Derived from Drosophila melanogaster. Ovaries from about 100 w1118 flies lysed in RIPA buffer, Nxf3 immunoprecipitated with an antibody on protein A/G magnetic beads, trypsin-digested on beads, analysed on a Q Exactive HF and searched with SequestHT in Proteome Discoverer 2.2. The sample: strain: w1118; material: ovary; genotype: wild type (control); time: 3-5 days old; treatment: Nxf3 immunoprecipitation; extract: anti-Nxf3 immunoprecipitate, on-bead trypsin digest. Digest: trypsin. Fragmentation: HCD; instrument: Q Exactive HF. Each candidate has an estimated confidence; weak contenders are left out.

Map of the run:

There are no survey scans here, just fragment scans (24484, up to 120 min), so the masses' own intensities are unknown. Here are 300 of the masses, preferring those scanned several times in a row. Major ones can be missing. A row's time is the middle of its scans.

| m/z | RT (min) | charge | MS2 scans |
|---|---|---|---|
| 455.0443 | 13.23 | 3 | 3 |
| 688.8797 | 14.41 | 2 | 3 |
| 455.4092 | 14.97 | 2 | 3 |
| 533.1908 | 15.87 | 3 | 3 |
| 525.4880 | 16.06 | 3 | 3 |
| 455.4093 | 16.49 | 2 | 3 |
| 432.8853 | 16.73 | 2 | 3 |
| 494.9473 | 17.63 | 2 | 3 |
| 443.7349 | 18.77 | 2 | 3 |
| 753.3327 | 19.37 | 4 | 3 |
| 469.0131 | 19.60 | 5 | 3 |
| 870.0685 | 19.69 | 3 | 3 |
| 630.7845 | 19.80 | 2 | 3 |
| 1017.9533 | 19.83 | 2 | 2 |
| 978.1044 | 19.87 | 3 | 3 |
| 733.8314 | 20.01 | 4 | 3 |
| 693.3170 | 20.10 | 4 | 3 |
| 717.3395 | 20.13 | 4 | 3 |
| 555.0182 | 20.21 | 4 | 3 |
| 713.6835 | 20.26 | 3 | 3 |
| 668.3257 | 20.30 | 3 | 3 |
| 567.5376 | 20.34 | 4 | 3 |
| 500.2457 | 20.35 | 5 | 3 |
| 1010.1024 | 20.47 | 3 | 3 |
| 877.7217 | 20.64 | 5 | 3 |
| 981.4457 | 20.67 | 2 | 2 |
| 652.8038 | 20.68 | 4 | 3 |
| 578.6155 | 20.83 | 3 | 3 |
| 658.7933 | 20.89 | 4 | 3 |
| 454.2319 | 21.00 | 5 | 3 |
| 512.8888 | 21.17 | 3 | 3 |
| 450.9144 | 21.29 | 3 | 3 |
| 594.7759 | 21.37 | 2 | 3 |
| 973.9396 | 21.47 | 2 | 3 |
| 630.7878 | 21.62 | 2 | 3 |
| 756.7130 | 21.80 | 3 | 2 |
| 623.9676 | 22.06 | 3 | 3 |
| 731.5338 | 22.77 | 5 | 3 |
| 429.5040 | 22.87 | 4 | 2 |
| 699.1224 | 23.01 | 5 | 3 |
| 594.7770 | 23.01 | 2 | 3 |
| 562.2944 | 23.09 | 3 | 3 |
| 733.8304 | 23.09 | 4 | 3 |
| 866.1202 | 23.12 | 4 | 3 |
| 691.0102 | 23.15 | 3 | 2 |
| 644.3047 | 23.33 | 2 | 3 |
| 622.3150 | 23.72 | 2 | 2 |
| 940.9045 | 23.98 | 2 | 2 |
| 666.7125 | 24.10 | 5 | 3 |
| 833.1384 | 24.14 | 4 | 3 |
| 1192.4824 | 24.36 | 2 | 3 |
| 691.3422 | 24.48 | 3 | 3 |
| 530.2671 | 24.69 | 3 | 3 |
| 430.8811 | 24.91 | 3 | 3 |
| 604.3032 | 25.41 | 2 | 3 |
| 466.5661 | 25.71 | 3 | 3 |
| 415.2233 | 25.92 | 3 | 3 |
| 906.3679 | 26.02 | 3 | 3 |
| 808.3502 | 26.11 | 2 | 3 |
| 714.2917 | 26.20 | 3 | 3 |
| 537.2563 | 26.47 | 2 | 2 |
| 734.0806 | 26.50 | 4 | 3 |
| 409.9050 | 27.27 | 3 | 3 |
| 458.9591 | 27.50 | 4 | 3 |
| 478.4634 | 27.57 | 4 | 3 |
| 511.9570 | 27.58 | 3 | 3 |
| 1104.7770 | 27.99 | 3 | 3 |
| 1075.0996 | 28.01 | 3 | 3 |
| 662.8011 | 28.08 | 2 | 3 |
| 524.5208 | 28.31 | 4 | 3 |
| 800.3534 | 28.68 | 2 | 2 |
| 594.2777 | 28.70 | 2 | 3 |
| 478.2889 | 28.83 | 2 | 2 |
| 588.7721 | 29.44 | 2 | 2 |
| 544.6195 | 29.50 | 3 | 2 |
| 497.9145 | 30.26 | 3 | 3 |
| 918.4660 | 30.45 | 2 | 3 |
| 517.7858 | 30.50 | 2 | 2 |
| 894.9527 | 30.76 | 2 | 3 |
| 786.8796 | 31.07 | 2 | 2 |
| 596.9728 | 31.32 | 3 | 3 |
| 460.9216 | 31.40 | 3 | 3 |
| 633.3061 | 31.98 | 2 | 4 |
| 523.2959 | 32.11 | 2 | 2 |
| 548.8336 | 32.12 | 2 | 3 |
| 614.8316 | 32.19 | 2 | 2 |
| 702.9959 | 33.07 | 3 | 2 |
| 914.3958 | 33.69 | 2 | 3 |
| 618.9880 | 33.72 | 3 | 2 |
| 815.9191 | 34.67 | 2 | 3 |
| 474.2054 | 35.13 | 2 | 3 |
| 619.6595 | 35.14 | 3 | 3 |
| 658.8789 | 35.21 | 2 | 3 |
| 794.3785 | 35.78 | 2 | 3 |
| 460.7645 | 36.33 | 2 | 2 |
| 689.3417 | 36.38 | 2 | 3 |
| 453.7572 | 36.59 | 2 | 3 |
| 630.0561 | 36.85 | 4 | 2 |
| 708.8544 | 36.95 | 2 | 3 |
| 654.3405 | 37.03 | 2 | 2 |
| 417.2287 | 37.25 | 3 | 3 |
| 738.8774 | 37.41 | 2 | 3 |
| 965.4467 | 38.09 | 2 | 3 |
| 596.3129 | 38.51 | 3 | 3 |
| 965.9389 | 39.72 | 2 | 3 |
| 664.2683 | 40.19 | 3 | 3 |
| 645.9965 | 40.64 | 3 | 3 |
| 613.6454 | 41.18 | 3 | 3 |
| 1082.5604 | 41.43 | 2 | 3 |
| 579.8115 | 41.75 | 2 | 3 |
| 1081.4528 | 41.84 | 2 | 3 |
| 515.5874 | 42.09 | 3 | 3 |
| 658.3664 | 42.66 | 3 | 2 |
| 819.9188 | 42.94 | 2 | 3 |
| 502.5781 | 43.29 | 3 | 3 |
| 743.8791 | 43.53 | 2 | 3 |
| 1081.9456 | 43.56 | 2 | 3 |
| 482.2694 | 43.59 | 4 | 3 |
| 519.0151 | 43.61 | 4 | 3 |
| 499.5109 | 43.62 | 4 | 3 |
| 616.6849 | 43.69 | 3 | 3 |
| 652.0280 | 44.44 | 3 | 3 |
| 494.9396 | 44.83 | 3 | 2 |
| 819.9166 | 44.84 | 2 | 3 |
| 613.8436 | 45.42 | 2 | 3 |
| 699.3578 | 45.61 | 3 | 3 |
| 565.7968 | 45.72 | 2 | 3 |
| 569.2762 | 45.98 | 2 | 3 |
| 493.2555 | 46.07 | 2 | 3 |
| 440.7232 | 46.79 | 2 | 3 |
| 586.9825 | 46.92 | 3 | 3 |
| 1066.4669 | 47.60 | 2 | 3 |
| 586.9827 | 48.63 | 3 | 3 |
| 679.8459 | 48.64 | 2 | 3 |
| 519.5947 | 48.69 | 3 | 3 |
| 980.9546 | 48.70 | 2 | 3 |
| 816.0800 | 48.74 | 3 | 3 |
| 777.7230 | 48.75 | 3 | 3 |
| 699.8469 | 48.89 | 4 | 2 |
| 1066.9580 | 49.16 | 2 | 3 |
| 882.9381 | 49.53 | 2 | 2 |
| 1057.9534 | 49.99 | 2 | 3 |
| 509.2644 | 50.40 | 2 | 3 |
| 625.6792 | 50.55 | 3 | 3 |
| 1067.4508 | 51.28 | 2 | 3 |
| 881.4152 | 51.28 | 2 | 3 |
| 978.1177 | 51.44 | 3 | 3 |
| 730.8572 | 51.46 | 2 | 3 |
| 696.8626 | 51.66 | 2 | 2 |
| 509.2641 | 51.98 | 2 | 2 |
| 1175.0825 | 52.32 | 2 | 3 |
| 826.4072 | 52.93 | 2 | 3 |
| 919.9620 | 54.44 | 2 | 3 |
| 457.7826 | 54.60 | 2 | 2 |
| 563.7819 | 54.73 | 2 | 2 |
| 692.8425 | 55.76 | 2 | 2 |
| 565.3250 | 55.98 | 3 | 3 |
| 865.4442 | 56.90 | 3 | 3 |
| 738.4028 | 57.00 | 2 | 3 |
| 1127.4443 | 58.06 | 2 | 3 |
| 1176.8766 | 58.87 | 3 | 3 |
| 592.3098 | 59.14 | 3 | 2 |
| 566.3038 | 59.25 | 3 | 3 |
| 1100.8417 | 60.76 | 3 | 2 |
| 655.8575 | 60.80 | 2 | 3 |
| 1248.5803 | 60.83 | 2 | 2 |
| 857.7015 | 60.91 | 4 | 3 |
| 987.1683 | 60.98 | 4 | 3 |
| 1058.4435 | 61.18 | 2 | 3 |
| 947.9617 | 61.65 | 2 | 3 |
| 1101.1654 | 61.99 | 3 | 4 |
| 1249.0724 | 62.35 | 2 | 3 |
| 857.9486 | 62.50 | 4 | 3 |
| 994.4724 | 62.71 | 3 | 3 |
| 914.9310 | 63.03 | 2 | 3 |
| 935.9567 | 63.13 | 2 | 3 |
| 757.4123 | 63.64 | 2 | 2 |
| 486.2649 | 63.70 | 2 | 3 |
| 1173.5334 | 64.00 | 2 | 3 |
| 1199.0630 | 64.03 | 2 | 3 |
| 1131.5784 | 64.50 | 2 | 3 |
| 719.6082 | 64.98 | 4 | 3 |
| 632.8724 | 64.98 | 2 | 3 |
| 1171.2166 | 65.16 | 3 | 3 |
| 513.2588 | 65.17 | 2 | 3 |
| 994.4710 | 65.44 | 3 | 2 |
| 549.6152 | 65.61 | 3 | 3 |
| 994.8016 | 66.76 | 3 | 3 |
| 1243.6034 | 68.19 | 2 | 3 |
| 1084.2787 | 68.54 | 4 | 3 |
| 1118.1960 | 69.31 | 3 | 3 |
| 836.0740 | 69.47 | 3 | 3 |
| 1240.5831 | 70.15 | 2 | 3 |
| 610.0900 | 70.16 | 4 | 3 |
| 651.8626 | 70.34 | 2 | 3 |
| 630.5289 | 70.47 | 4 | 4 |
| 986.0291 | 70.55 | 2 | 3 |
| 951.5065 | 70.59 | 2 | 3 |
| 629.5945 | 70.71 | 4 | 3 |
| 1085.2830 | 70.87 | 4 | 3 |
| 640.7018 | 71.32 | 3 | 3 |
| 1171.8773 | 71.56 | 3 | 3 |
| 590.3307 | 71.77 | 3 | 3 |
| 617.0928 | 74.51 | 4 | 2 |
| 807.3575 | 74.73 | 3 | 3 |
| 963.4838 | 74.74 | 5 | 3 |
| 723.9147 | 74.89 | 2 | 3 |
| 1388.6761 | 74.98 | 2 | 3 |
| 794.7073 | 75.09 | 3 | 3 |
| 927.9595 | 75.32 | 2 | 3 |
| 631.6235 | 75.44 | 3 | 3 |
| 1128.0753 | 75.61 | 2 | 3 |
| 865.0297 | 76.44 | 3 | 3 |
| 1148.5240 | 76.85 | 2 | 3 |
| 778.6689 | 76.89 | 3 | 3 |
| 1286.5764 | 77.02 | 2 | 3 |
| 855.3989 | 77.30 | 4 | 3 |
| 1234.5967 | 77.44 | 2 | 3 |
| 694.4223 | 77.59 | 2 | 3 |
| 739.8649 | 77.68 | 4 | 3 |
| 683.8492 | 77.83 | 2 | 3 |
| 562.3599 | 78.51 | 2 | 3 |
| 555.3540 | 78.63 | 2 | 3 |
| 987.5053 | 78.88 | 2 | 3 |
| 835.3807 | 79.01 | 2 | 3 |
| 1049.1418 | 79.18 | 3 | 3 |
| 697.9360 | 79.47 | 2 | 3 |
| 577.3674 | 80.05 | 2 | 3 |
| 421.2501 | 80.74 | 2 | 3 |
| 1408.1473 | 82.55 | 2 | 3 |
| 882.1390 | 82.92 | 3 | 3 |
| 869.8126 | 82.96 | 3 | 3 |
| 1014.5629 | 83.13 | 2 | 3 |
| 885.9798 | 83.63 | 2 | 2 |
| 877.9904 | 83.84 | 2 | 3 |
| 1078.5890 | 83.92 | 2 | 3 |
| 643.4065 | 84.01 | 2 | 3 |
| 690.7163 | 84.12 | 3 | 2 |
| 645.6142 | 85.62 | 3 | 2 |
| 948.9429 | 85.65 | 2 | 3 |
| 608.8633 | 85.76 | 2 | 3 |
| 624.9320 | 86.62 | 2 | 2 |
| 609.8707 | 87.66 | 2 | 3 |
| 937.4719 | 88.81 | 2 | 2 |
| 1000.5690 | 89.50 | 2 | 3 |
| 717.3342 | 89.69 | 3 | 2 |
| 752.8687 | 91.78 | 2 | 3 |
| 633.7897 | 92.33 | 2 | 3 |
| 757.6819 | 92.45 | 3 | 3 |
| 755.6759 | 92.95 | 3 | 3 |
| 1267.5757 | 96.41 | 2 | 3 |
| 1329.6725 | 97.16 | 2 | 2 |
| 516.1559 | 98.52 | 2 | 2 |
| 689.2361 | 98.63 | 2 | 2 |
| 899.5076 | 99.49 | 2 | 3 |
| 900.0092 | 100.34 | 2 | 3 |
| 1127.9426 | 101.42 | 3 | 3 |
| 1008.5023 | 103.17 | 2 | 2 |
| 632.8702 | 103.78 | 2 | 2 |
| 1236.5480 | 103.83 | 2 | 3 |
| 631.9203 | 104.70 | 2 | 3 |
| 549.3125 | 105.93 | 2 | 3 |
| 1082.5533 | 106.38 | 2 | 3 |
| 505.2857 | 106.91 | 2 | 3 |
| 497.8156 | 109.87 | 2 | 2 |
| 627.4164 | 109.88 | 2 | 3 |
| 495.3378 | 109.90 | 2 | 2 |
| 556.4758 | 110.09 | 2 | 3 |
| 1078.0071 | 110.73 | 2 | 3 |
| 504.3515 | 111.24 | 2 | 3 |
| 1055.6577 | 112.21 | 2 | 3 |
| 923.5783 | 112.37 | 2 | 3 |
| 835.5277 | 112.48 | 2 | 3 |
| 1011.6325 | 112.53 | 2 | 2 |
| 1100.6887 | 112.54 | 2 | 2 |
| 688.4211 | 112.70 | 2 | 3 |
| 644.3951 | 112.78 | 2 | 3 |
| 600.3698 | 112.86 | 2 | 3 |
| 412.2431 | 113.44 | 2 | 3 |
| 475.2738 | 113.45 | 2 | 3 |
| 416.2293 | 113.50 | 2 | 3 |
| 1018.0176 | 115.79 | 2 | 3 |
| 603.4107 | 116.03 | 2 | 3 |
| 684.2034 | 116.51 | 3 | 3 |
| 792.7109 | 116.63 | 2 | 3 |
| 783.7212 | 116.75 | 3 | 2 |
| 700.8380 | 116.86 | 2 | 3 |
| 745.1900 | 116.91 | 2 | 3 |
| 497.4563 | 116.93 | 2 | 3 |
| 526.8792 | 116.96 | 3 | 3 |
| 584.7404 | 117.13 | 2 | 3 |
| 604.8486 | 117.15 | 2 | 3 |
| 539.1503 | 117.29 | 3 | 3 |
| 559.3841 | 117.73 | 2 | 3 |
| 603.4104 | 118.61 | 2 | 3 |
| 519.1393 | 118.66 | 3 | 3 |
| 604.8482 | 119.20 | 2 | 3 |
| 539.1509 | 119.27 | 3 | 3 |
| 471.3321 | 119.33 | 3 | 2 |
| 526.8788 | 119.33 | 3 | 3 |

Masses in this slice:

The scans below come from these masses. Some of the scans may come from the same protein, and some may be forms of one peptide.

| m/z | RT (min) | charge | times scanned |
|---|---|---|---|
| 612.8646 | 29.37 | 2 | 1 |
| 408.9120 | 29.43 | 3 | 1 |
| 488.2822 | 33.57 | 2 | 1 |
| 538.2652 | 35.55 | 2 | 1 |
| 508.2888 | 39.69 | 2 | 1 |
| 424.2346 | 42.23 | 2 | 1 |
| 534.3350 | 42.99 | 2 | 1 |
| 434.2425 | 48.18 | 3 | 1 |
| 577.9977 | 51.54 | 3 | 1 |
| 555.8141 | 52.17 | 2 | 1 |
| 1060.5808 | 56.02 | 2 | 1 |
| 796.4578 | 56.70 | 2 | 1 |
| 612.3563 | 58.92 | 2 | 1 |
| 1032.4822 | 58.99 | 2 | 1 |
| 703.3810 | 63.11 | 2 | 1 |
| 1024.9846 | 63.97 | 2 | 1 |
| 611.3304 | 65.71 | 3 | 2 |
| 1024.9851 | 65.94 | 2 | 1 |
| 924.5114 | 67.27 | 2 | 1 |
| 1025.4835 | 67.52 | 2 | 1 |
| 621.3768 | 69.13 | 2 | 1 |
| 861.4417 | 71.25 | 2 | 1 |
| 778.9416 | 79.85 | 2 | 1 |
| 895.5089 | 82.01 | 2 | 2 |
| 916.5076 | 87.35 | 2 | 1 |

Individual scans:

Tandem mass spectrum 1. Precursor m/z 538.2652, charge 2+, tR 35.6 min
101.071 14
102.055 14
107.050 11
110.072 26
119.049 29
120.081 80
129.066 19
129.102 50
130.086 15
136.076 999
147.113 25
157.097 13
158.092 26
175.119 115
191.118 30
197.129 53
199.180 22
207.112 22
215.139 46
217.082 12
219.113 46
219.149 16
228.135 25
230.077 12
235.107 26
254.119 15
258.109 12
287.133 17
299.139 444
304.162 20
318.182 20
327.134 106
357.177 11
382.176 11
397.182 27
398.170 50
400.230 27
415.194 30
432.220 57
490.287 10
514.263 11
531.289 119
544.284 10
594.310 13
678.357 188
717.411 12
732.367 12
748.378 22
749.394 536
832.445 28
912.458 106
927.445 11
Proposed peptide: YYAFVQER 99%
From: ATP-dependent RNA helicase me31b (me31B, P23128)
Peaks accounted for:
  175.119 y_1
  304.162 y_2
  432.220 y_3
  531.289 y_4
  678.357 y_5
  749.394 y_6
  912.458 y_7
  327.134 b_2
  398.170 b_3
  158.092 y_1-NH3
  287.133 y_2-NH3
  415.194 y_3-NH3
  514.263 y_4-NH3
  732.367 y_6-NH3
  299.139 a_2
  191.118 internal AF-CO
  207.112 internal YA-CO
  219.113 internal AF
  228.135 internal VQ
  235.107 internal YA
  258.109 internal QE
  318.182 internal AFV
  357.177 internal VQE
  382.176 internal YAF
  101.071 Q immonium
  102.055 E immonium
  120.081 F immonium
  136.076 Y immonium

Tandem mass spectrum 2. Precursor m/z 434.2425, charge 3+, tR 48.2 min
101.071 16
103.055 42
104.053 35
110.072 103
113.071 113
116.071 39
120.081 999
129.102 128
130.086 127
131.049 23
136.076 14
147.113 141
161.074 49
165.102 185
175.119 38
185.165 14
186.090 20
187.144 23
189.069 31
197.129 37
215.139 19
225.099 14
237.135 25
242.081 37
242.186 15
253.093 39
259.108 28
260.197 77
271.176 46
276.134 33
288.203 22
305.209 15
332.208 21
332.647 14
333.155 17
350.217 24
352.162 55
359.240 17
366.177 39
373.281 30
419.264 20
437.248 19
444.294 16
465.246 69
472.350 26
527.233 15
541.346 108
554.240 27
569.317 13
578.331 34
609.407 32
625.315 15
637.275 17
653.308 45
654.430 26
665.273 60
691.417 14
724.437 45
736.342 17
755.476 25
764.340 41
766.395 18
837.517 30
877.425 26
Proposed peptide: FQGMLDHVILK 99%
From: ATP-dependent RNA helicase me31b (me31B, P23128)
Peaks accounted for:
  147.113 y_1
  260.197 y_2
  373.281 y_3
  187.144 y_3^2
  472.350 y_4
  609.407 y_5
  305.209 y_5^2
  724.437 y_6
  837.517 y_7
  419.264 y_7^2
  276.134 b_2
  333.155 b_3
  129.102 y_1-H2O
  130.086 y_1-NH3
  242.186 y_2-H2O
  259.108 b_2-NH3
  161.074 internal GM-CO
  189.069 internal GM
  225.099 internal DH-CO
  237.135 internal HV
  253.093 internal DH
  350.217 internal HVI
  352.162 internal DHV
  366.177 internal LDH
  465.246 internal LDHV
  101.071 Q immonium
  104.053 M immonium
  110.072 H immonium
  120.081 F immonium

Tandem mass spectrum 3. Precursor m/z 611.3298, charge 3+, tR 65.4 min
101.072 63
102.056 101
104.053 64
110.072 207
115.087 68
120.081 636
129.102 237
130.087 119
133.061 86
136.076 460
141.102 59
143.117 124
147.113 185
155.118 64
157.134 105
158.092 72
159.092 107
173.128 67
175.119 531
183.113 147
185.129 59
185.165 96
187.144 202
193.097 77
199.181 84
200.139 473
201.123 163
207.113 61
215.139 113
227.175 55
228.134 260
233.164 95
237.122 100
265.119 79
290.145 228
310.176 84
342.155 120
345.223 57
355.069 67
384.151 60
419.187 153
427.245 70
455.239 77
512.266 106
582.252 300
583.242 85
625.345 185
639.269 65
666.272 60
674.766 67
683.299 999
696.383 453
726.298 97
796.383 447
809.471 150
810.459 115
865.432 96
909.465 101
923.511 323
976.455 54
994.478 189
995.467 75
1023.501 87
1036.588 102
Proposed peptide: FGHLGIAINLITYEDR 99%
From: ATP-dependent RNA helicase me31b (me31B, P23128)
Peaks accounted for:
  175.119 y_1
  290.145 y_2
  419.187 y_3
  582.252 y_4
  683.299 y_5
  796.383 y_6
  909.465 y_7
  1023.501 y_8
  342.155 b_3
  455.239 b_4
  512.266 b_5
  625.345 b_6
  696.383 b_7
  809.471 b_8
  923.511 b_9
  1036.588 b_10
  158.092 y_1-NH3
  666.272 y_5-NH3
  427.245 a_4
  157.134 internal IA-CO
  185.129 internal IA
  187.144 internal IT-CO
  199.181 internal LI-CO
  200.139 internal IN-CO
  215.139 internal IT
  227.175 internal LI
  228.134 internal IN
  237.122 internal TY-CO
  265.119 internal TY
  102.056 E immonium
  110.072 H immonium
  120.081 F immonium
  136.076 Y immonium

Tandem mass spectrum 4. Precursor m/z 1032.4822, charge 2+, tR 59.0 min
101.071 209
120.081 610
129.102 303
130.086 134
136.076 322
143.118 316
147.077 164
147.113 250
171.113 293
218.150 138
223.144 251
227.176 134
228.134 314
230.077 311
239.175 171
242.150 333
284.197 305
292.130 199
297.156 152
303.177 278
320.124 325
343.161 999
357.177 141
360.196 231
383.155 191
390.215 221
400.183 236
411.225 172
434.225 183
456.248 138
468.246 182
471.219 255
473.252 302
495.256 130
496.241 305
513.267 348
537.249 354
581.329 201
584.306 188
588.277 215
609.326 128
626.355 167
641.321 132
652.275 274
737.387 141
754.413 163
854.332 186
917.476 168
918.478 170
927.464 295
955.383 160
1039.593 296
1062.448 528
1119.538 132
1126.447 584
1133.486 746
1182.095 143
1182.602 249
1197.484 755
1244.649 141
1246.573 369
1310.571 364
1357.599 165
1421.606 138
Proposed peptide: GIINDLQIAGNTSDDM[+15.9949]GWK 90%
From: ATP-dependent RNA helicase me31b (me31B, P23128)
Peaks accounted for:
  147.113 y_1
  390.215 y_3
  537.249 y_4
  652.275 y_5
  854.332 y_7
  955.383 y_8
  1126.447 y_10
  1197.484 y_11
  1310.571 y_12
  171.113 b_2
  284.197 b_3
  513.267 b_5
  626.355 b_6
  754.413 b_7
  129.102 y_1-H2O
  130.086 y_1-NH3
  473.252 y_4-CH4SO
  588.277 y_5-CH4SO
  1062.448 y_10-CH4SO
  1133.486 y_11-CH4SO
  1246.573 y_12-CH4SO
  1421.606 y_13-NH3
  495.256 b_5-H2O
  496.241 b_5-NH3
  609.326 b_6-NH3
  737.387 b_7-NH3
  143.118 a_2
  242.150 internal IAG
  343.161 internal IND
  357.177 internal DLQ
  456.248 internal IIND
  471.219 internal NDLQ
  101.071 Q immonium

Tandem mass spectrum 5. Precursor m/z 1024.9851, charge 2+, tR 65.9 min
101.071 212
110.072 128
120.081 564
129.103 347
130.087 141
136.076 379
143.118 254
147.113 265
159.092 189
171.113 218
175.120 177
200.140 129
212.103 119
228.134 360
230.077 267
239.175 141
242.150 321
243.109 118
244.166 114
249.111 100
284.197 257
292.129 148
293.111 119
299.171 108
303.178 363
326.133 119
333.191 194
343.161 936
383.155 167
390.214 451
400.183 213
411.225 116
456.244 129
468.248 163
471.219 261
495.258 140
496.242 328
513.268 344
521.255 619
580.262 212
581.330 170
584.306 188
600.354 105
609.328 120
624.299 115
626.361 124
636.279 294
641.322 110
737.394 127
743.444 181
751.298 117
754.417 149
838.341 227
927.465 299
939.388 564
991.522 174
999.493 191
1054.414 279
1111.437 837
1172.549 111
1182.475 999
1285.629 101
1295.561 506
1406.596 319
Against scan 4, the neutral mass is about 14.99 Da lighter. Recurring here: that scan's b_2, b_3, b_5, b_7, y_1 and y_3. Shifted by that mass: that scan's y_10 to 1111.437, y_11 to 1182.475, y_12 to 1295.561.
Proposed peptide: GIINDLQIAGN[+0.9840]TSDDMGWK 99%
From: ATP-dependent RNA helicase me31b (me31B, P23128)
Peaks accounted for:
  147.113 y_1
  333.191 y_2
  390.214 y_3
  521.255 y_4
  636.279 y_5
  838.341 y_7
  939.388 y_8
  1054.414 y_9
  1111.437 y_10
  1182.475 y_11
  1295.561 y_12
  171.113 b_2
  284.197 b_3
  513.268 b_5
  754.417 b_7
  129.103 y_1-H2O
  130.087 y_1-NH3
  1406.596 y_13-NH3
  495.258 b_5-H2O
  496.242 b_5-NH3
  609.328 b_6-NH3
  143.118 a_2
  200.140 internal IN-CO
  228.134 internal IN
  230.077 internal ND
  242.150 internal LQ
  343.161 internal IND
  456.244 internal IIND
  471.219 internal NDLQ
  101.071 Q immonium
  159.092 W immonium

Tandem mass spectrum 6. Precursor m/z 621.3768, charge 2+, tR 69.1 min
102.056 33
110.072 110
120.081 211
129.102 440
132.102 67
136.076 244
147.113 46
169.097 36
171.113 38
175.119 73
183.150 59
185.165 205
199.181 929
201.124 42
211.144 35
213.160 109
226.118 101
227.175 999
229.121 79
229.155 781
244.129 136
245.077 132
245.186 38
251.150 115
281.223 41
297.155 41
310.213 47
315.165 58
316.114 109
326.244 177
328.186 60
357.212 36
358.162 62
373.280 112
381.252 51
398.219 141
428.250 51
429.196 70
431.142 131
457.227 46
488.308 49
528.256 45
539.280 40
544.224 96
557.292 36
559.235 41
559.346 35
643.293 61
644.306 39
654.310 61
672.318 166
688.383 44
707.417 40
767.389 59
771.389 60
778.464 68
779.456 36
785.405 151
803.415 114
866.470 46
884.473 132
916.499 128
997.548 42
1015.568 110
Proposed peptide: ILVLDEADKLL 99%
From: ATP-dependent RNA helicase me31b (me31B, P23128)
Peaks accounted for:
  132.102 y_1
  245.186 y_2
  373.280 y_3
  488.308 y_4
  559.346 y_5
  688.383 y_6
  803.415 y_7
  916.499 y_8
  1015.568 y_9
  227.175 b_2
  326.244 b_3
  997.548 b_9
  785.405 y_7-H2O
  199.181 a_2
  315.165 internal ADK
  316.114 internal DEA
  328.186 internal VLD
  357.212 internal DKL
  358.162 internal LDE
  428.250 internal ADKL
  429.196 internal LDEA
  431.142 internal DEAD
  457.227 internal VLDE
  102.056 E immonium

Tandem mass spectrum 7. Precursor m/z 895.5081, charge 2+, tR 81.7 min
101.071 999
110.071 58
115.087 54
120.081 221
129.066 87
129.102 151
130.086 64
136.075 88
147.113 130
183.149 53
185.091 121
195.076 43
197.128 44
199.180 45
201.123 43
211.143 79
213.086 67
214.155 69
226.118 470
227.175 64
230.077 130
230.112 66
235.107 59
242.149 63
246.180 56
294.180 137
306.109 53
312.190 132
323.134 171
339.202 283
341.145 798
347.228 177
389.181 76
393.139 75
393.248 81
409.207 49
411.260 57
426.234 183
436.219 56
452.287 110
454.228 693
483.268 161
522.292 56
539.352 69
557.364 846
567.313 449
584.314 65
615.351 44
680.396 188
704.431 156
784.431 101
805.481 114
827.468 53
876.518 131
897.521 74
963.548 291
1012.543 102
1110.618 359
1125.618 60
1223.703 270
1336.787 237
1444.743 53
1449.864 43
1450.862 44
Proposed peptide: DPQILLFSATFPLTVK 99%
From: ATP-dependent RNA helicase me31b (me31B, P23128)
Peaks accounted for:
  147.113 y_1
  246.180 y_2
  347.228 y_3
  557.364 y_5
  704.431 y_6
  805.481 y_7
  876.518 y_8
  963.548 y_9
  1110.618 y_10
  1223.703 y_11
  1336.787 y_12
  1449.864 y_13
  213.086 b_2
  341.145 b_3
  454.228 b_4
  567.313 b_5
  680.396 b_6
  827.468 b_7
  129.102 y_1-H2O
  130.086 y_1-NH3
  539.352 y_5-H2O
  195.076 b_2-H2O
  323.134 b_3-H2O
  436.219 b_4-H2O
  185.091 a_2
  426.234 a_4
  183.149 internal PL-CO
  199.180 internal IL-CO
  201.123 internal TV
  211.143 internal PL
  214.155 internal QI-CO
  226.118 internal PQ
  227.175 internal IL
  242.149 internal QI
  294.180 internal PLT-H2O
  312.190 internal PLT
  339.202 internal PQI
  411.260 internal PLTV
  452.287 internal PQIL
  101.071 Q immonium
  120.081 F immonium
  1450.862 y_13 isotope
Looks chimeric with: FSIGDFLDISITPPNR (2+, m/z 896.47): b_2 235.107, y_4 483.268, y_5 584.314, y_7 784.431, y_9 1012.543, y_10 1125.618, y_13 1444.743

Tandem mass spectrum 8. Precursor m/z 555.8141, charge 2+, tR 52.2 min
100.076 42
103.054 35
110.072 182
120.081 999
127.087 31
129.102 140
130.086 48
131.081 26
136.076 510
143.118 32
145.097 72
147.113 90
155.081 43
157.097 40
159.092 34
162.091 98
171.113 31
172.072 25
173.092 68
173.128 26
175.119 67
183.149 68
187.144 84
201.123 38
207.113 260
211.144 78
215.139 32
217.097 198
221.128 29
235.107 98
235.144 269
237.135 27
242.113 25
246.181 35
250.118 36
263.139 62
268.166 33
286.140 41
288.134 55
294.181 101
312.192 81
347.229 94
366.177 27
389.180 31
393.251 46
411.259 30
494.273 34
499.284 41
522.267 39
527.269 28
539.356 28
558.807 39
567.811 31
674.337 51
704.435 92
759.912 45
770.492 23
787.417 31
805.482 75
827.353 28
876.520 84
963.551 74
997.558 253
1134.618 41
Against scan 7, the neutral mass is about 679.39 Da lighter. The peaks in common include that scan's y_1, y_2, y_3, y_6, y_7, y_8 and y_9.
Proposed peptide: FSATFPLTVK 99%
From: ATP-dependent RNA helicase me31b (me31B, P23128)
Peaks accounted for:
  147.113 y_1
  246.181 y_2
  347.229 y_3
  704.435 y_6
  805.482 y_7
  876.520 y_8
  963.551 y_9
  235.107 b_2
  129.102 y_1-H2O
  130.086 y_1-NH3
  539.356 y_5-H2O
  217.097 b_2-H2O
  288.134 b_3-H2O
  389.180 b_4-H2O
  207.113 a_2
  145.097 internal AT-CO
  155.081 internal AT-H2O
  173.092 internal AT
  173.128 internal TV-CO
  183.149 internal PL-CO
  187.144 internal LT-CO
  201.123 internal TV
  211.144 internal PL
  215.139 internal LT
  294.181 internal PLT-H2O
  312.192 internal PLT
  411.259 internal PLTV
  120.081 F immonium

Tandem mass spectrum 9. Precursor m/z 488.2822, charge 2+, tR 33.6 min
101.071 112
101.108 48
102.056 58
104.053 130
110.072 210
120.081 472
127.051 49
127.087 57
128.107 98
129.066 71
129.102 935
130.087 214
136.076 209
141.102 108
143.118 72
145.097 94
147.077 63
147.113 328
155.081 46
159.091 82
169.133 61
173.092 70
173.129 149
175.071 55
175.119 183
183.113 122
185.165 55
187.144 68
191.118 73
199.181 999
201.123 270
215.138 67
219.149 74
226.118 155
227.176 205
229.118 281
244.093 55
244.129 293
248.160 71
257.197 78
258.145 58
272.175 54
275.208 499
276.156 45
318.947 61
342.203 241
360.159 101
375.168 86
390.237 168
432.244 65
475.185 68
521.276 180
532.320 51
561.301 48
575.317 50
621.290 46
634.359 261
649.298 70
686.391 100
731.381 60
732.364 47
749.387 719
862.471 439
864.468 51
Proposed peptide: ILDLMDKK 99%
From: ATP-dependent RNA helicase me31b (me31B, P23128)
Peaks accounted for:
  147.113 y_1
  275.208 y_2
  390.237 y_3
  521.276 y_4
  634.359 y_5
  749.387 y_6
  862.471 y_7
  227.176 b_2
  342.203 b_3
  129.102 y_1-H2O
  130.087 y_1-NH3
  257.197 y_2-H2O
  731.381 y_6-H2O
  732.364 y_6-NH3
  199.181 a_2
  201.123 internal LD-CO
  229.118 internal LD
  244.129 internal DK
  360.159 internal DLM
  375.168 internal MDK
  475.185 internal DLMD
  101.108 K immonium
  104.053 M immonium

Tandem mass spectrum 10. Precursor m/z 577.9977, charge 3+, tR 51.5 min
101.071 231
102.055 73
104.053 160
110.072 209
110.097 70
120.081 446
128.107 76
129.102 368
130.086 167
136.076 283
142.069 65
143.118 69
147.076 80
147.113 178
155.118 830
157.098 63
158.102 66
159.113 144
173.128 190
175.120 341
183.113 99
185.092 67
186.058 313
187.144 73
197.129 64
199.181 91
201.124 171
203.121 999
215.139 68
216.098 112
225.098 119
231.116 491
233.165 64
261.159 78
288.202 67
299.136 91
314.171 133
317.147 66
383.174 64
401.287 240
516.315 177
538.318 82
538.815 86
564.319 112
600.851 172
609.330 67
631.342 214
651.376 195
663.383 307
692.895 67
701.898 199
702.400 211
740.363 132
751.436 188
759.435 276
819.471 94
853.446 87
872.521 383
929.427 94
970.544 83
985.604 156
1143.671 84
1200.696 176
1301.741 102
Proposed peptide: VMVTTGGTILKDDILR 99%
From: ATP-dependent RNA helicase me31b (me31B, P23128)
Peaks accounted for:
  175.120 y_1
  288.202 y_2
  401.287 y_3
  516.315 y_4
  631.342 y_5
  759.435 y_6
  872.521 y_7
  985.604 y_8
  1143.671 y_10
  1200.696 y_11
  600.851 y_11^2
  1301.741 y_12
  651.376 y_12^2
  701.898 y_13^2
  751.436 y_14^2
  231.116 b_2
  692.895 y_13-H2O^2
  203.121 a_2
  173.128 internal VT-CO
  183.113 internal VT-H2O
  187.144 internal TI-CO
  197.129 internal TI-H2O
  201.124 internal VT
  215.139 internal TI
  216.098 internal TGG
  317.147 internal TTGG
  104.053 M immonium
  702.400 y_13^2 isotope

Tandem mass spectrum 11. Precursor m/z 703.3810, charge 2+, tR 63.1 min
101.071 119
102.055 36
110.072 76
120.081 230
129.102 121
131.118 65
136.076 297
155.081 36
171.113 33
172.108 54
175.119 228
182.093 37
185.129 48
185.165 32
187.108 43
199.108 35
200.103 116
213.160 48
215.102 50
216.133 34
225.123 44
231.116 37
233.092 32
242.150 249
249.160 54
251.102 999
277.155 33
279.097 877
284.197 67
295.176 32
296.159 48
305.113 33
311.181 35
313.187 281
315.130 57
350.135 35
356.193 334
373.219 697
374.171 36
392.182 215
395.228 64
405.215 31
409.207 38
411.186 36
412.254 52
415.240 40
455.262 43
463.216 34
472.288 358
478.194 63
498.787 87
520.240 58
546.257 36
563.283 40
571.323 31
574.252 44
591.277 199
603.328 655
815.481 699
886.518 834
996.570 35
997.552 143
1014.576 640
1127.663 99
Proposed peptide: DYIQALVMVPTR 99%
From: ATP-dependent RNA helicase me31b (me31B, P23128)
Peaks accounted for:
  175.119 y_1
  373.219 y_3
  472.288 y_4
  603.328 y_5
  815.481 y_7
  886.518 y_8
  1014.576 y_9
  1127.663 y_10
  279.097 b_2
  392.182 b_3
  520.240 b_4
  591.277 b_5
  356.193 y_3-NH3
  455.262 y_4-NH3
  996.570 y_9-H2O
  997.552 y_9-NH3
  498.787 y_9-H2O^2
  374.171 b_3-H2O
  574.252 b_5-NH3
  251.102 a_2
  563.283 a_5
  171.113 internal PT-CO
  172.108 internal QA-CO
  185.129 internal AL
  185.165 internal LV-CO
  199.108 internal PT
  200.103 internal QA
  213.160 internal LV
  231.116 internal VM
  242.150 internal IQ
  249.160 internal YI-CO
  277.155 internal YI
  284.197 internal ALV
  313.187 internal IQA
  405.215 internal YIQ
  412.254 internal QALV
  415.240 internal ALVM
  101.071 Q immonium
  136.076 Y immonium

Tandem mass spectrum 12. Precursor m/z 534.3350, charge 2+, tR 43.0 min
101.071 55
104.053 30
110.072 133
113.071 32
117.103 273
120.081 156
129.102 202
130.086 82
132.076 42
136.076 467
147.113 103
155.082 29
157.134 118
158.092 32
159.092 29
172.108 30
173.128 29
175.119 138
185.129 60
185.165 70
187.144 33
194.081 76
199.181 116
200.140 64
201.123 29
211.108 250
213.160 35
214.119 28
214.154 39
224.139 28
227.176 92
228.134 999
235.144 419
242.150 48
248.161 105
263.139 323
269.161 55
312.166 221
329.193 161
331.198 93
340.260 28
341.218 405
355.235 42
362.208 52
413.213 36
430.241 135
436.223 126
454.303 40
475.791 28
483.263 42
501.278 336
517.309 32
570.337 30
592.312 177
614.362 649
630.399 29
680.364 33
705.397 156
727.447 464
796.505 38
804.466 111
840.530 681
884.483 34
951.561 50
Proposed peptide: VQLIIATPGR 99%
From: ATP-dependent RNA helicase me31b (me31B, P23128)
Peaks accounted for:
  175.119 y_1
  329.193 y_3
  430.241 y_4
  501.278 y_5
  614.362 y_6
  727.447 y_7
  840.530 y_8
  228.134 b_2
  341.218 b_3
  454.303 b_4
  158.092 y_1-NH3
  312.166 y_3-NH3
  413.213 y_4-NH3
  483.263 y_5-H2O
  951.561 y_9-NH3
  475.791 y_9-H2O^2
  211.108 b_2-NH3
  200.140 a_2
  155.082 internal PG
  157.134 internal IA-CO
  185.129 internal IA
  199.181 internal LI-CO
  214.154 internal QL-CO
  227.176 internal LI
  242.150 internal QL
  340.260 internal LII
  355.235 internal QLI
  101.071 Q immonium

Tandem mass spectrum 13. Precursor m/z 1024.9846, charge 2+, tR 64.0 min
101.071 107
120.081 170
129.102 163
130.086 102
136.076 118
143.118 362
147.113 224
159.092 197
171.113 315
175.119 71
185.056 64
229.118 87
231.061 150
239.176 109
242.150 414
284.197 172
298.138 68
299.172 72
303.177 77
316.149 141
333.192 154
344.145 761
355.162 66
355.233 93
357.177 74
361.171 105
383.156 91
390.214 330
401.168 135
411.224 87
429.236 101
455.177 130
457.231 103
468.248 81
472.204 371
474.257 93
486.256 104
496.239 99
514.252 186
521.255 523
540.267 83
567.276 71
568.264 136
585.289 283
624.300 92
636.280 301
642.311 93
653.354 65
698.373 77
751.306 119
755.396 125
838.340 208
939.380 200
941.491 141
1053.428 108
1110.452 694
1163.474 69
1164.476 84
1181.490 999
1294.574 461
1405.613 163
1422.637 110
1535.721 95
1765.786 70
Same precursor as scan 5, but 2 min earlier. A modification may sit on another residue here, which would move the fragments between the two sites. The peaks in common include that scan's b_3, y_1, y_2, y_3, y_4, y_5, y_7 and y_8.
Proposed peptide: GIIN[+0.9840]DLQIAGNTSDDMGWK 98%
From: ATP-dependent RNA helicase me31b (me31B, P23128)
Peaks accounted for:
  147.113 y_1
  333.192 y_2
  390.214 y_3
  521.255 y_4
  636.280 y_5
  751.306 y_6
  838.340 y_7
  939.380 y_8
  1053.428 y_9
  1110.452 y_10
  1181.490 y_11
  1294.574 y_12
  1422.637 y_13
  1535.721 y_14
  1765.786 y_16
  171.113 b_2
  284.197 b_3
  514.252 b_5
  755.396 b_7
  129.102 y_1-H2O
  130.086 y_1-NH3
  1163.474 y_11-H2O
  1405.613 y_13-NH3
  496.239 b_5-H2O
  143.118 a_2
  486.256 a_5
  229.118 internal IN[+0.9840]
  231.061 internal N[+0.9840]D
  242.150 internal LQ
  344.145 internal IN[+0.9840]D
  355.233 internal LQI
  357.177 internal DLQ
  457.231 internal IIN[+0.9840]D
  472.204 internal N[+0.9840]DLQ
  101.071 Q immonium
  159.092 W immonium
  1164.476 y_11-H2O isotope

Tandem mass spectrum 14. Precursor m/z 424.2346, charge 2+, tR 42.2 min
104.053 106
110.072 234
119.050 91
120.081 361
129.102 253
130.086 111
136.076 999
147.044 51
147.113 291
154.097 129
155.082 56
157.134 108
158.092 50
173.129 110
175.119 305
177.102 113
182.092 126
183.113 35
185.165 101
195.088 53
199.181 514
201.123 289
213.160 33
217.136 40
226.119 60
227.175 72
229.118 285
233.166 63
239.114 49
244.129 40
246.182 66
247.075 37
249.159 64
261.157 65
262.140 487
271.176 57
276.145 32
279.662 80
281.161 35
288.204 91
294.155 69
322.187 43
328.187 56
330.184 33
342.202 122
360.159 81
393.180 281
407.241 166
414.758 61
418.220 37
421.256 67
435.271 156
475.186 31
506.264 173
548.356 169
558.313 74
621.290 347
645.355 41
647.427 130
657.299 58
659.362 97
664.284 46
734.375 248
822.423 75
Against scan 9, the neutral mass is about 128.10 Da lighter. Recurring here: scan 9's b_2, b_3 and y_1. Moved by the same mass: that scan's y_3 to 262.140 (y_2 here), y_4 to 393.180 (y_3 here), y_5 to 506.264 (y_4 here), y_6 to 621.290 (y_5 here), y_7 to 734.375 (y_6 here).
Proposed peptide: ILDLMDK 99%
From: ATP-dependent RNA helicase me31b (me31B, P23128)
Peaks accounted for:
  147.113 y_1
  262.140 y_2
  393.180 y_3
  506.264 y_4
  621.290 y_5
  734.375 y_6
  227.175 b_2
  342.202 b_3
  129.102 y_1-H2O
  130.086 y_1-NH3
  244.129 y_2-H2O
  199.181 a_2
  360.159 internal DLM
  475.186 internal DLMD
  104.053 M immonium

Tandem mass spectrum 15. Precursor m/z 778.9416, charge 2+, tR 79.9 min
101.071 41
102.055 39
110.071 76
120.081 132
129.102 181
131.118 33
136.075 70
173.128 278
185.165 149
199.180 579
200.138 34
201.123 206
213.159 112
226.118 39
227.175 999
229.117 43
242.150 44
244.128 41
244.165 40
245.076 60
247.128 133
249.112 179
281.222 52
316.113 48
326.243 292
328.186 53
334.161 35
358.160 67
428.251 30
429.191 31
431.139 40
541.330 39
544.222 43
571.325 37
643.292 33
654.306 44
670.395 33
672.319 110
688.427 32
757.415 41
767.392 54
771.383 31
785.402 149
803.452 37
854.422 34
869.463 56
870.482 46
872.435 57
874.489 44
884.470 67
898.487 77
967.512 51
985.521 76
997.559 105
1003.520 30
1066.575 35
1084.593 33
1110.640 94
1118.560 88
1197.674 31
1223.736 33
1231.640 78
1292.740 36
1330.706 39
Relative to scan 6, this peptide measures about 315.13 Da heavier. The peaks in common include scan 6's b_2, b_3 and b_9. Shifted by that mass: that scan's y_4 to 803.452 (y_7 here), y_5 to 874.489 (y_8 here), y_6 to 1003.520 (y_9 here), y_7 to 1118.560 (y_10 here), y_8 to 1231.640 (y_11 here).
Proposed peptide: ILVLDEADKLLSLD 99%
From: ATP-dependent RNA helicase me31b (me31B, P23128)
Peaks accounted for:
  247.128 y_2
  334.161 y_3
  688.427 y_6
  803.452 y_7
  874.489 y_8
  1003.520 y_9
  1118.560 y_10
  1231.640 y_11
  1330.706 y_12
  227.175 b_2
  326.243 b_3
  869.463 b_8
  997.559 b_9
  1110.640 b_10
  1223.736 b_11
  229.117 y_2-H2O
  985.521 y_9-H2O
  1292.740 b_12-H2O
  199.180 a_2
  173.128 internal LS-CO
  185.165 internal LV-CO
  201.123 internal LS
  213.159 internal LV
  244.128 internal DK
  245.076 internal DE
  316.113 internal DEA
  328.186 internal VLD
  358.160 internal LDE
  428.251 internal ADKL
  431.139 internal DEAD
  102.055 E immonium

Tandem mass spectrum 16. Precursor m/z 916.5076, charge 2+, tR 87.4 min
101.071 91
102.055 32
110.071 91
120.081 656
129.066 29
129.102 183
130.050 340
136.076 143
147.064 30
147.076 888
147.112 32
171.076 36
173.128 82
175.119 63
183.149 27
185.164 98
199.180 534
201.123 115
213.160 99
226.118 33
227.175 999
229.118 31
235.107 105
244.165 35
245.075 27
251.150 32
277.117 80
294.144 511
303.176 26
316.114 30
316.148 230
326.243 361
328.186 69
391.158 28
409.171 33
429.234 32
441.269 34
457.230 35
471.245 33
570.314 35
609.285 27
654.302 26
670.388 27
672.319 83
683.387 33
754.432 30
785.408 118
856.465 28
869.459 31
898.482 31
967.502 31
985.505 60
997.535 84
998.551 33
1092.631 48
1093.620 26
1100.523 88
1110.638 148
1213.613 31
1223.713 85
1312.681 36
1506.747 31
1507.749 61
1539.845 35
Compared with scan 15, this peptide measures about 275.13 Da heavier. The peaks in common include that scan's b_2, b_3, b_8, b_10 and b_11. Shifted by that mass: scan 15's y_3 to 609.285 (y_5 here).
Proposed peptide: ILVLDEADKLLSLDFQ 99%
From: ATP-dependent RNA helicase me31b (me31B, P23128)
Peaks accounted for:
  147.076 y_1
  294.144 y_2
  409.171 y_3
  609.285 y_5
  227.175 b_2
  326.243 b_3
  754.432 b_7
  869.459 b_8
  1110.638 b_10
  1223.713 b_11
  129.066 y_1-H2O
  130.050 y_1-NH3
  277.117 y_2-NH3
  391.158 y_3-H2O
  1092.631 b_10-H2O
  1093.620 b_10-NH3
  199.180 a_2
  173.128 internal LS-CO
  185.164 internal LV-CO
  201.123 internal LS
  213.160 internal LV
  229.118 internal LD
  245.075 internal DE
  316.114 internal DEA
  316.148 internal SLD
  328.186 internal VLD
  429.234 internal LSLD
  441.269 internal LVLD
  457.230 internal VLDE
  101.071 Q immonium
  102.055 E immonium
  120.081 F immonium

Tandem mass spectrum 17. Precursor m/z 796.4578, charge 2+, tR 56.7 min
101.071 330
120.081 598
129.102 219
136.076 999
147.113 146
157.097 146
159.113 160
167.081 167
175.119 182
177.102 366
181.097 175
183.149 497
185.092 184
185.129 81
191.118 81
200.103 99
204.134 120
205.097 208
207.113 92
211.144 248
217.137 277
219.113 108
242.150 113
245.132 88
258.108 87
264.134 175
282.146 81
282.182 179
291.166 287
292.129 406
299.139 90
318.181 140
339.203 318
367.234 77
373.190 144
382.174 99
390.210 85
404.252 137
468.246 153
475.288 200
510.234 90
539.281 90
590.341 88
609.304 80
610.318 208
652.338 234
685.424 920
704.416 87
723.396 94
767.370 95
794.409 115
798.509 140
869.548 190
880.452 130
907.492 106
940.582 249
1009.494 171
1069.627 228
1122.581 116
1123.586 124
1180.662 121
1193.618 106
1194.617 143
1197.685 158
Proposed peptide: PSPIQEAAIPIALSGK 99%
From: ATP-dependent RNA helicase me31b (me31B, P23128)
Peaks accounted for:
  147.113 y_1
  204.134 y_2
  291.166 y_3
  404.252 y_4
  475.288 y_5
  685.424 y_7
  798.509 y_8
  869.548 y_9
  940.582 y_10
  1069.627 y_11
  1197.685 y_12
  704.416 y_14^2
  185.092 b_2
  282.146 b_3
  652.338 b_6
  794.409 b_8
  907.492 b_9
  129.102 y_1-H2O
  1180.662 y_12-NH3
  590.341 y_12-H2O^2
  167.081 b_2-H2O
  264.134 b_3-H2O
  157.097 a_2
  282.182 internal AIP
  339.203 internal PIQ
  468.246 internal PIQE
  539.281 internal PIQEA
  610.318 internal PIQEAA
  101.071 Q immonium

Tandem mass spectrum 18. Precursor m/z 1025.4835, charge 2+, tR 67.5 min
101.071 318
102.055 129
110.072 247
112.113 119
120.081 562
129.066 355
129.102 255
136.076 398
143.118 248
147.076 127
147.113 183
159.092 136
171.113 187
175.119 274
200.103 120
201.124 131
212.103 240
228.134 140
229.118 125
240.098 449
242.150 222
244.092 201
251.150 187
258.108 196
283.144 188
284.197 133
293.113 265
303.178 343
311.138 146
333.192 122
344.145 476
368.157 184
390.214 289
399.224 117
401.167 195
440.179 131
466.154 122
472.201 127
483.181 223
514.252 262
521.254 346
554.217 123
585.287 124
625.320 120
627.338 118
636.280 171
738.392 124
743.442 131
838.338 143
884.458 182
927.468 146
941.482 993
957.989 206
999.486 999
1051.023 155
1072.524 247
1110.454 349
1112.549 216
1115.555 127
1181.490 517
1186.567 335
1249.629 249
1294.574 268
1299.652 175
Proposed peptide: GIIN[+0.9840]DLQIAGNTSDDMGWK as its M+1 isotope 85% or GIIN[+0.9840]DLQ[+0.9840]IAGNTSDDMGWK 5%
From: ATP-dependent RNA helicase me31b (me31B, P23128)
Peaks accounted for, assuming the first:
  147.113 y_1
  333.192 y_2
  390.214 y_3
  521.254 y_4
  636.280 y_5
  838.338 y_7
  1110.454 y_10
  1181.490 y_11
  1294.574 y_12
  171.113 b_2
  284.197 b_3
  399.224 b_4
  514.252 b_5
  627.338 b_6
  129.102 y_1-H2O
  143.118 a_2
  242.150 internal IAG
  344.145 internal IN[+0.9840]D
  472.201 internal N[+0.9840]DLQ
  101.071 Q immonium
  159.092 W immonium

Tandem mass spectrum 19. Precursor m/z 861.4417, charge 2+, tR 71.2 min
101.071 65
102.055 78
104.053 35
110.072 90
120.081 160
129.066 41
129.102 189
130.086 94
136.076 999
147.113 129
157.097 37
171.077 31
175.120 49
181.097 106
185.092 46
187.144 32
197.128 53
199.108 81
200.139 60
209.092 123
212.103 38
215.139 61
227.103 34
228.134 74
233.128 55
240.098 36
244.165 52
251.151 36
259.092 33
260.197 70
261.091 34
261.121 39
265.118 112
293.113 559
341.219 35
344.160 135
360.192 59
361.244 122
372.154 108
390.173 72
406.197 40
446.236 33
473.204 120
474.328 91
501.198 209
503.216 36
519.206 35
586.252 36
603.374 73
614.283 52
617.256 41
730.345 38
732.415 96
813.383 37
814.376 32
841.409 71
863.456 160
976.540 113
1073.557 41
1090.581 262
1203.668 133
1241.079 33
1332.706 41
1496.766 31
Proposed peptide: EPYEINLMEELTLK 99%
From: ATP-dependent RNA helicase me31b (me31B, P23128)
Peaks accounted for:
  147.113 y_1
  260.197 y_2
  361.244 y_3
  474.328 y_4
  603.374 y_5
  732.415 y_6
  863.456 y_7
  976.540 y_8
  1090.581 y_9
  1203.668 y_10
  1332.706 y_11
  227.103 b_2
  519.206 b_4
  129.102 y_1-H2O
  130.086 y_1-NH3
  1073.557 y_9-NH3
  209.092 b_2-H2O
  372.154 b_3-H2O
  501.198 b_4-H2O
  614.283 b_5-H2O
  841.409 b_7-H2O
  102.055 a_1
  199.108 a_2
  187.144 internal LT-CO
  197.128 internal LT-H2O
  200.139 internal IN-CO
  215.139 internal LT
  228.134 internal IN
  259.092 internal EE
  261.091 internal ME
  265.118 internal YE-CO
  293.113 internal YE
  341.219 internal INL
  406.197 internal YEI
  503.216 internal LMEE
  104.053 M immonium
  136.076 Y immonium

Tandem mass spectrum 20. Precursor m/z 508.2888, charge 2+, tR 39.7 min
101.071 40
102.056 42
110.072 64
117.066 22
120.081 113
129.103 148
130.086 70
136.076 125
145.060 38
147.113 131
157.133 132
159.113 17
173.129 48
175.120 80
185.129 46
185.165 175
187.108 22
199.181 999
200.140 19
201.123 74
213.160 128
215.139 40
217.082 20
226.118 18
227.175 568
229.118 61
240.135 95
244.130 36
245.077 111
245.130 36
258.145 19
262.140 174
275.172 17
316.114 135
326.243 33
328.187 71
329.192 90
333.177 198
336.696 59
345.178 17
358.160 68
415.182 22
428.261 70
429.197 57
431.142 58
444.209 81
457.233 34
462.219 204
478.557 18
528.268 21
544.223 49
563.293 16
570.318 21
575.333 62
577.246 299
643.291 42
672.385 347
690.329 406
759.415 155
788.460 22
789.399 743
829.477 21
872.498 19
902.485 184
Against scan 6, the neutral mass is about 226.18 Da lighter. The peaks in common include that scan's b_2 and b_3. Shifted by that mass: that scan's y_4 to 262.140 (y_2 here), y_5 to 333.177 (y_3 here), y_7 to 577.246 (y_5 here), y_8 to 690.329 (y_6 here), y_9 to 789.399 (y_7 here).
Proposed peptide: ILVLDEADK 99%
From: ATP-dependent RNA helicase me31b (me31B, P23128)
Peaks accounted for:
  147.113 y_1
  262.140 y_2
  333.177 y_3
  462.219 y_4
  577.246 y_5
  690.329 y_6
  789.399 y_7
  902.485 y_8
  227.175 b_2
  326.243 b_3
  129.103 y_1-H2O
  130.086 y_1-NH3
  244.130 y_2-H2O
  444.209 y_4-H2O
  199.181 a_2
  185.165 internal LV-CO
  201.123 internal LD-CO
  213.160 internal LV
  217.082 internal DE-CO
  229.118 internal LD
  245.077 internal DE
  316.114 internal DEA
  328.187 internal VLD
  358.160 internal LDE
  429.197 internal LDEA
  431.142 internal DEAD
  457.233 internal VLDE
  102.056 E immonium

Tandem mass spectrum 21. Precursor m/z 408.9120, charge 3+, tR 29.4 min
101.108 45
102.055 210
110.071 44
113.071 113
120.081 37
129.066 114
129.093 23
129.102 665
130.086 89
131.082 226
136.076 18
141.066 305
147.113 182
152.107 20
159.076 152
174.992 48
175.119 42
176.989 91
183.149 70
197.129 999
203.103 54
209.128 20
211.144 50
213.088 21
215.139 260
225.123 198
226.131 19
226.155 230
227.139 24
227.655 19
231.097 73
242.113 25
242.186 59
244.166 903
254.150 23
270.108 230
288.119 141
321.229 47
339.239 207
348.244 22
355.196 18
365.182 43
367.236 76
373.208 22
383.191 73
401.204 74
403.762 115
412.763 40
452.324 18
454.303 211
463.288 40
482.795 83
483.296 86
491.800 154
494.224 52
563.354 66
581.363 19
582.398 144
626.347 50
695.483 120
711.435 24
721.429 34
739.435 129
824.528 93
Proposed peptide: ELGTEIKPIPK 99%
From: ATP-dependent RNA helicase me31b (me31B, P23128)
Peaks accounted for:
  147.113 y_1
  244.166 y_2
  454.303 y_4
  227.655 y_4^2
  582.398 y_5
  695.483 y_6
  348.244 y_6^2
  824.528 y_7
  412.763 y_7^2
  463.288 y_8^2
  491.800 y_9^2
  401.204 b_4
  129.102 y_1-H2O
  130.086 y_1-NH3
  226.155 y_2-H2O
  227.139 y_2-NH3
  339.239 y_3-H2O
  403.762 y_7-H2O^2
  482.795 y_9-H2O^2
  225.123 b_2-H2O
  383.191 b_4-H2O
  102.055 a_1
  215.139 a_2
  373.208 a_4
  270.108 internal GTE-H2O
  288.119 internal GTE
  452.324 internal IKPI
  101.108 K immonium
  483.296 y_9-H2O^2 isotope

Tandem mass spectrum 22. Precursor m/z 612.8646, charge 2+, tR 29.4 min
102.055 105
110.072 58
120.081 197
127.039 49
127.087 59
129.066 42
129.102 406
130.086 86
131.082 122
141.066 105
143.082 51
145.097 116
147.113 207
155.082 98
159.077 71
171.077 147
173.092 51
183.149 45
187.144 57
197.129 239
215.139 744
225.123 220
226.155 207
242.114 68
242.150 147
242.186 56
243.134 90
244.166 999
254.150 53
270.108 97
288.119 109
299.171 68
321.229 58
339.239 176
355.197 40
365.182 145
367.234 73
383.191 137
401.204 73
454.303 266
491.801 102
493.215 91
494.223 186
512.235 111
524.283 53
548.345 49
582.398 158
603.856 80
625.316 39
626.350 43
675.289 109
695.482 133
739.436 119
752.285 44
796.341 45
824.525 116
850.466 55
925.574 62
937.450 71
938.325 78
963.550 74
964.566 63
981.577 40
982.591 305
Same neutral mass as scan 21, at another charge and at about the same time. Recurring here: scan 21's b_4, y_1, y_2, y_4, y_5, y_6, y_7 and y_9^2.
Proposed peptide: ELGTEIKPIPK 99%
From: ATP-dependent RNA helicase me31b (me31B, P23128)
Peaks accounted for:
  147.113 y_1
  244.166 y_2
  454.303 y_4
  582.398 y_5
  695.482 y_6
  824.525 y_7
  925.574 y_8
  982.591 y_9
  491.801 y_9^2
  548.345 y_10^2
  243.134 b_2
  401.204 b_4
  129.102 y_1-H2O
  130.086 y_1-NH3
  226.155 y_2-H2O
  339.239 y_3-H2O
  225.123 b_2-H2O
  383.191 b_4-H2O
  512.235 b_5-H2O
  625.316 b_6-H2O
  850.466 b_8-H2O
  963.550 b_9-H2O
  102.055 a_1
  215.139 a_2
  603.856 precursor-H2O^2
  131.082 internal GT-CO
  141.066 internal GT-H2O
  159.077 internal GT
  242.186 internal IK
  270.108 internal GTE-H2O
  288.119 internal GTE

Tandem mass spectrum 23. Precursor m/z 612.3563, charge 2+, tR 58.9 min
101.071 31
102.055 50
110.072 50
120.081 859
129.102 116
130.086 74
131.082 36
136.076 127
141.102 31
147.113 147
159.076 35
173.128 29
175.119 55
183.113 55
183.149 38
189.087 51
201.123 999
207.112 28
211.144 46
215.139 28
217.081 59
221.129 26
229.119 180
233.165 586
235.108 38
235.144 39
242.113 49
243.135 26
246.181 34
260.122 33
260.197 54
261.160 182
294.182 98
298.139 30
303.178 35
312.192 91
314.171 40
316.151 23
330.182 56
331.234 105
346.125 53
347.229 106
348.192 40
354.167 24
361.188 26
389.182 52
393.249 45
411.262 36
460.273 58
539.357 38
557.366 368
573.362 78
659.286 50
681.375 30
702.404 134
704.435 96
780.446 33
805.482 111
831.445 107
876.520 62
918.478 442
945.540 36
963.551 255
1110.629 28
Relative to scan 8, this peptide measures about 113.08 Da heavier. Shared peaks include scan 8's y_1, y_2, y_3, y_6, y_7, y_8 and y_9. Moved by the same mass: that scan's b_2 to 348.192 (b_3 here).
Proposed peptide: LFSATFPLTVK 99%
From: ATP-dependent RNA helicase me31b (me31B, P23128)
Peaks accounted for:
  147.113 y_1
  246.181 y_2
  347.229 y_3
  557.366 y_5
  704.435 y_6
  805.482 y_7
  876.520 y_8
  963.551 y_9
  1110.629 y_10
  261.160 b_2
  348.192 b_3
  129.102 y_1-H2O
  130.086 y_1-NH3
  539.357 y_5-H2O
  945.540 y_9-H2O
  330.182 b_3-H2O
  233.165 a_2
  131.082 internal SA-CO
  159.076 internal SA
  173.128 internal TV-CO
  183.113 internal TV-H2O
  183.149 internal PL-CO
  201.123 internal TV
  207.112 internal FS-CO
  211.144 internal PL
  215.139 internal LT
  235.108 internal FS
  242.113 internal SAT-H2O
  260.122 internal SAT
  294.182 internal PLT-H2O
  312.192 internal PLT
  411.262 internal PLTV
  120.081 F immonium

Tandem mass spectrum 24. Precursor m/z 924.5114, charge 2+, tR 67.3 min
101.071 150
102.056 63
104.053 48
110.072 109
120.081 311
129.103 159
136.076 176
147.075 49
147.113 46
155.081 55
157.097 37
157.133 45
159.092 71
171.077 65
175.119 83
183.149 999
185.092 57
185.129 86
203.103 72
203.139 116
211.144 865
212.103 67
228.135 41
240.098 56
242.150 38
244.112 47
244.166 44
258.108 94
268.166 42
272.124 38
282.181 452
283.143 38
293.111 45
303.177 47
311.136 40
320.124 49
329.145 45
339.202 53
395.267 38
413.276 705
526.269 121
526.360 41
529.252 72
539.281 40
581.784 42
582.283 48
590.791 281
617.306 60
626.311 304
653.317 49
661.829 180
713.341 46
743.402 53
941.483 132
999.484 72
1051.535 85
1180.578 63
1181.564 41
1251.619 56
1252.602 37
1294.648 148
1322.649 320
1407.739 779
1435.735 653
Proposed peptide: GWERPSPIQEAAIPIAL 99%
From: ATP-dependent RNA helicase me31b (me31B, P23128)
Peaks accounted for:
  203.139 y_2
  413.276 y_4
  526.360 y_5
  244.112 b_2
  529.252 b_4
  626.311 b_5
  713.341 b_6
  1051.535 b_9
  526.269 b_9^2
  1180.578 b_10
  590.791 b_10^2
  1251.619 b_11
  1322.649 b_12
  661.829 b_12^2
  1435.735 b_13
  185.129 y_2-H2O
  395.267 y_4-H2O
  581.784 b_10-H2O^2
  582.283 b_10-NH3^2
  617.306 b_11-H2O^2
  653.317 b_12-NH3^2
  1294.648 a_12
  1407.739 a_13
  272.124 internal EAA
  282.181 internal AIP
  311.136 internal QEA-H2O
  329.145 internal QEA
  339.202 internal PIQ
  539.281 internal PIQEA
  101.071 Q immonium
  102.056 E immonium
  159.092 W immonium

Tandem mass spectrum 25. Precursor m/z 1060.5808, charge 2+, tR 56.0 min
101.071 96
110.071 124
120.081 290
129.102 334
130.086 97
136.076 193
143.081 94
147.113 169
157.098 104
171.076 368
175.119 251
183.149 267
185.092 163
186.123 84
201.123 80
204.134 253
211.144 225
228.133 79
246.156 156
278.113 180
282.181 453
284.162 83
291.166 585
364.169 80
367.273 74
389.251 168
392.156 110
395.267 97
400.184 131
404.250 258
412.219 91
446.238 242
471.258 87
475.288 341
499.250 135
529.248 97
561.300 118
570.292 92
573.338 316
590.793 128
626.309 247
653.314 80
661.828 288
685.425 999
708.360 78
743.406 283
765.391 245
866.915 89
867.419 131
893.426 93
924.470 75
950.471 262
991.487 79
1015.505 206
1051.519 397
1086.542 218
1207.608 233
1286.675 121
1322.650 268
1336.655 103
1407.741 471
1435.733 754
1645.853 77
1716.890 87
Against scan 24, the neutral mass is about 272.14 Da heavier. The peaks in common include that scan's b_4, b_5, b_10^2, b_12, b_12^2 and b_13. Shifted by that mass: scan 24's y_2 to 475.288 (y_5 here), y_4 to 685.425 (y_7 here).
Proposed peptide: GWERPSPIQEAAIPIALSGK 99%
From: ATP-dependent RNA helicase me31b (me31B, P23128)
Peaks accounted for:
  147.113 y_1
  204.134 y_2
  291.166 y_3
  404.250 y_4
  475.288 y_5
  685.425 y_7
  529.248 b_4
  626.309 b_5
  590.793 b_10^2
  1322.650 b_12
  661.828 b_12^2
  1435.733 b_13
  129.102 y_1-H2O
  130.086 y_1-NH3
  186.123 y_2-H2O
  653.314 b_12-NH3^2
  1407.741 a_13
  282.181 internal AIP
  395.267 internal AIPI
  400.184 internal QEAA
  101.071 Q immonium

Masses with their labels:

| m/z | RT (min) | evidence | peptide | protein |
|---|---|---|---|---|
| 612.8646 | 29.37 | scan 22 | ELGTEIKPIPK | me31B |
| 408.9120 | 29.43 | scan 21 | ELGTEIKPIPK | me31B |
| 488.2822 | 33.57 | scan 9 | ILDLMDKK | me31B |
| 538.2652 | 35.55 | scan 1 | YYAFVQER | me31B |
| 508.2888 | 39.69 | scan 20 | ILVLDEADK | me31B |
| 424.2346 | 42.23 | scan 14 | ILDLMDK | me31B |
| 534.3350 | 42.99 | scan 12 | VQLIIATPGR | me31B |
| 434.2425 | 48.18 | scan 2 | FQGMLDHVILK | me31B |
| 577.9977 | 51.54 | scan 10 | VMVTTGGTILKDDILR | me31B |
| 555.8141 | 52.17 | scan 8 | FSATFPLTVK | me31B |
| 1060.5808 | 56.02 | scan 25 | GWERPSPIQEAAIPIALSGK | me31B |
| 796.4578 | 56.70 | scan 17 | PSPIQEAAIPIALSGK | me31B |
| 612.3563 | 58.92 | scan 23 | LFSATFPLTVK | me31B |
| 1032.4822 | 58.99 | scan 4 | GIINDLQIAGNTSDDM[+15.9949]GWK | me31B |
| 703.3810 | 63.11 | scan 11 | DYIQALVMVPTR | me31B |
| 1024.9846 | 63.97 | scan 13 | GIIN[+0.9840]DLQIAGNTSDDMGWK | me31B |
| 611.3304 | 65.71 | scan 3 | FGHLGIAINLITYEDR | me31B |
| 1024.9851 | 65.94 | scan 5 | GIINDLQIAGN[+0.9840]TSDDMGWK | me31B |
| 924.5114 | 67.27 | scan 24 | GWERPSPIQEAAIPIAL | me31B |
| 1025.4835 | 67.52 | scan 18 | GIIN[+0.9840]DLQIAGNTSDDMGWK as its M+1 isotope | me31B |
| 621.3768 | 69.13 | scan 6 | ILVLDEADKLL | me31B |
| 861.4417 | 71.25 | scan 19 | EPYEINLMEELTLK | me31B |
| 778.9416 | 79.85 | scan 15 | ILVLDEADKLLSLD | me31B |
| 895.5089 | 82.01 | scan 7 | DPQILLFSATFPLTVK | me31B |
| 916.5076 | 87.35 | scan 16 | ILVLDEADKLLSLDFQ | me31B |

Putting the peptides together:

- Scans 1, 2, 3, 4, 5, 6, 7, 8, 9, 10, 11, 12, 13, 14, 15, 16, 17, 18, 19, 20, 21, 22, 23, 24 and 25: 21 peptides of ATP-dependent RNA helicase me31b (me31B, P23128). These scans cover residues 17-35, 77-96, 125-136, 157-172, 177-194, 203-227, 231-246, 255-268, 273-280, 389-404 and 413-423 of its 459 residues.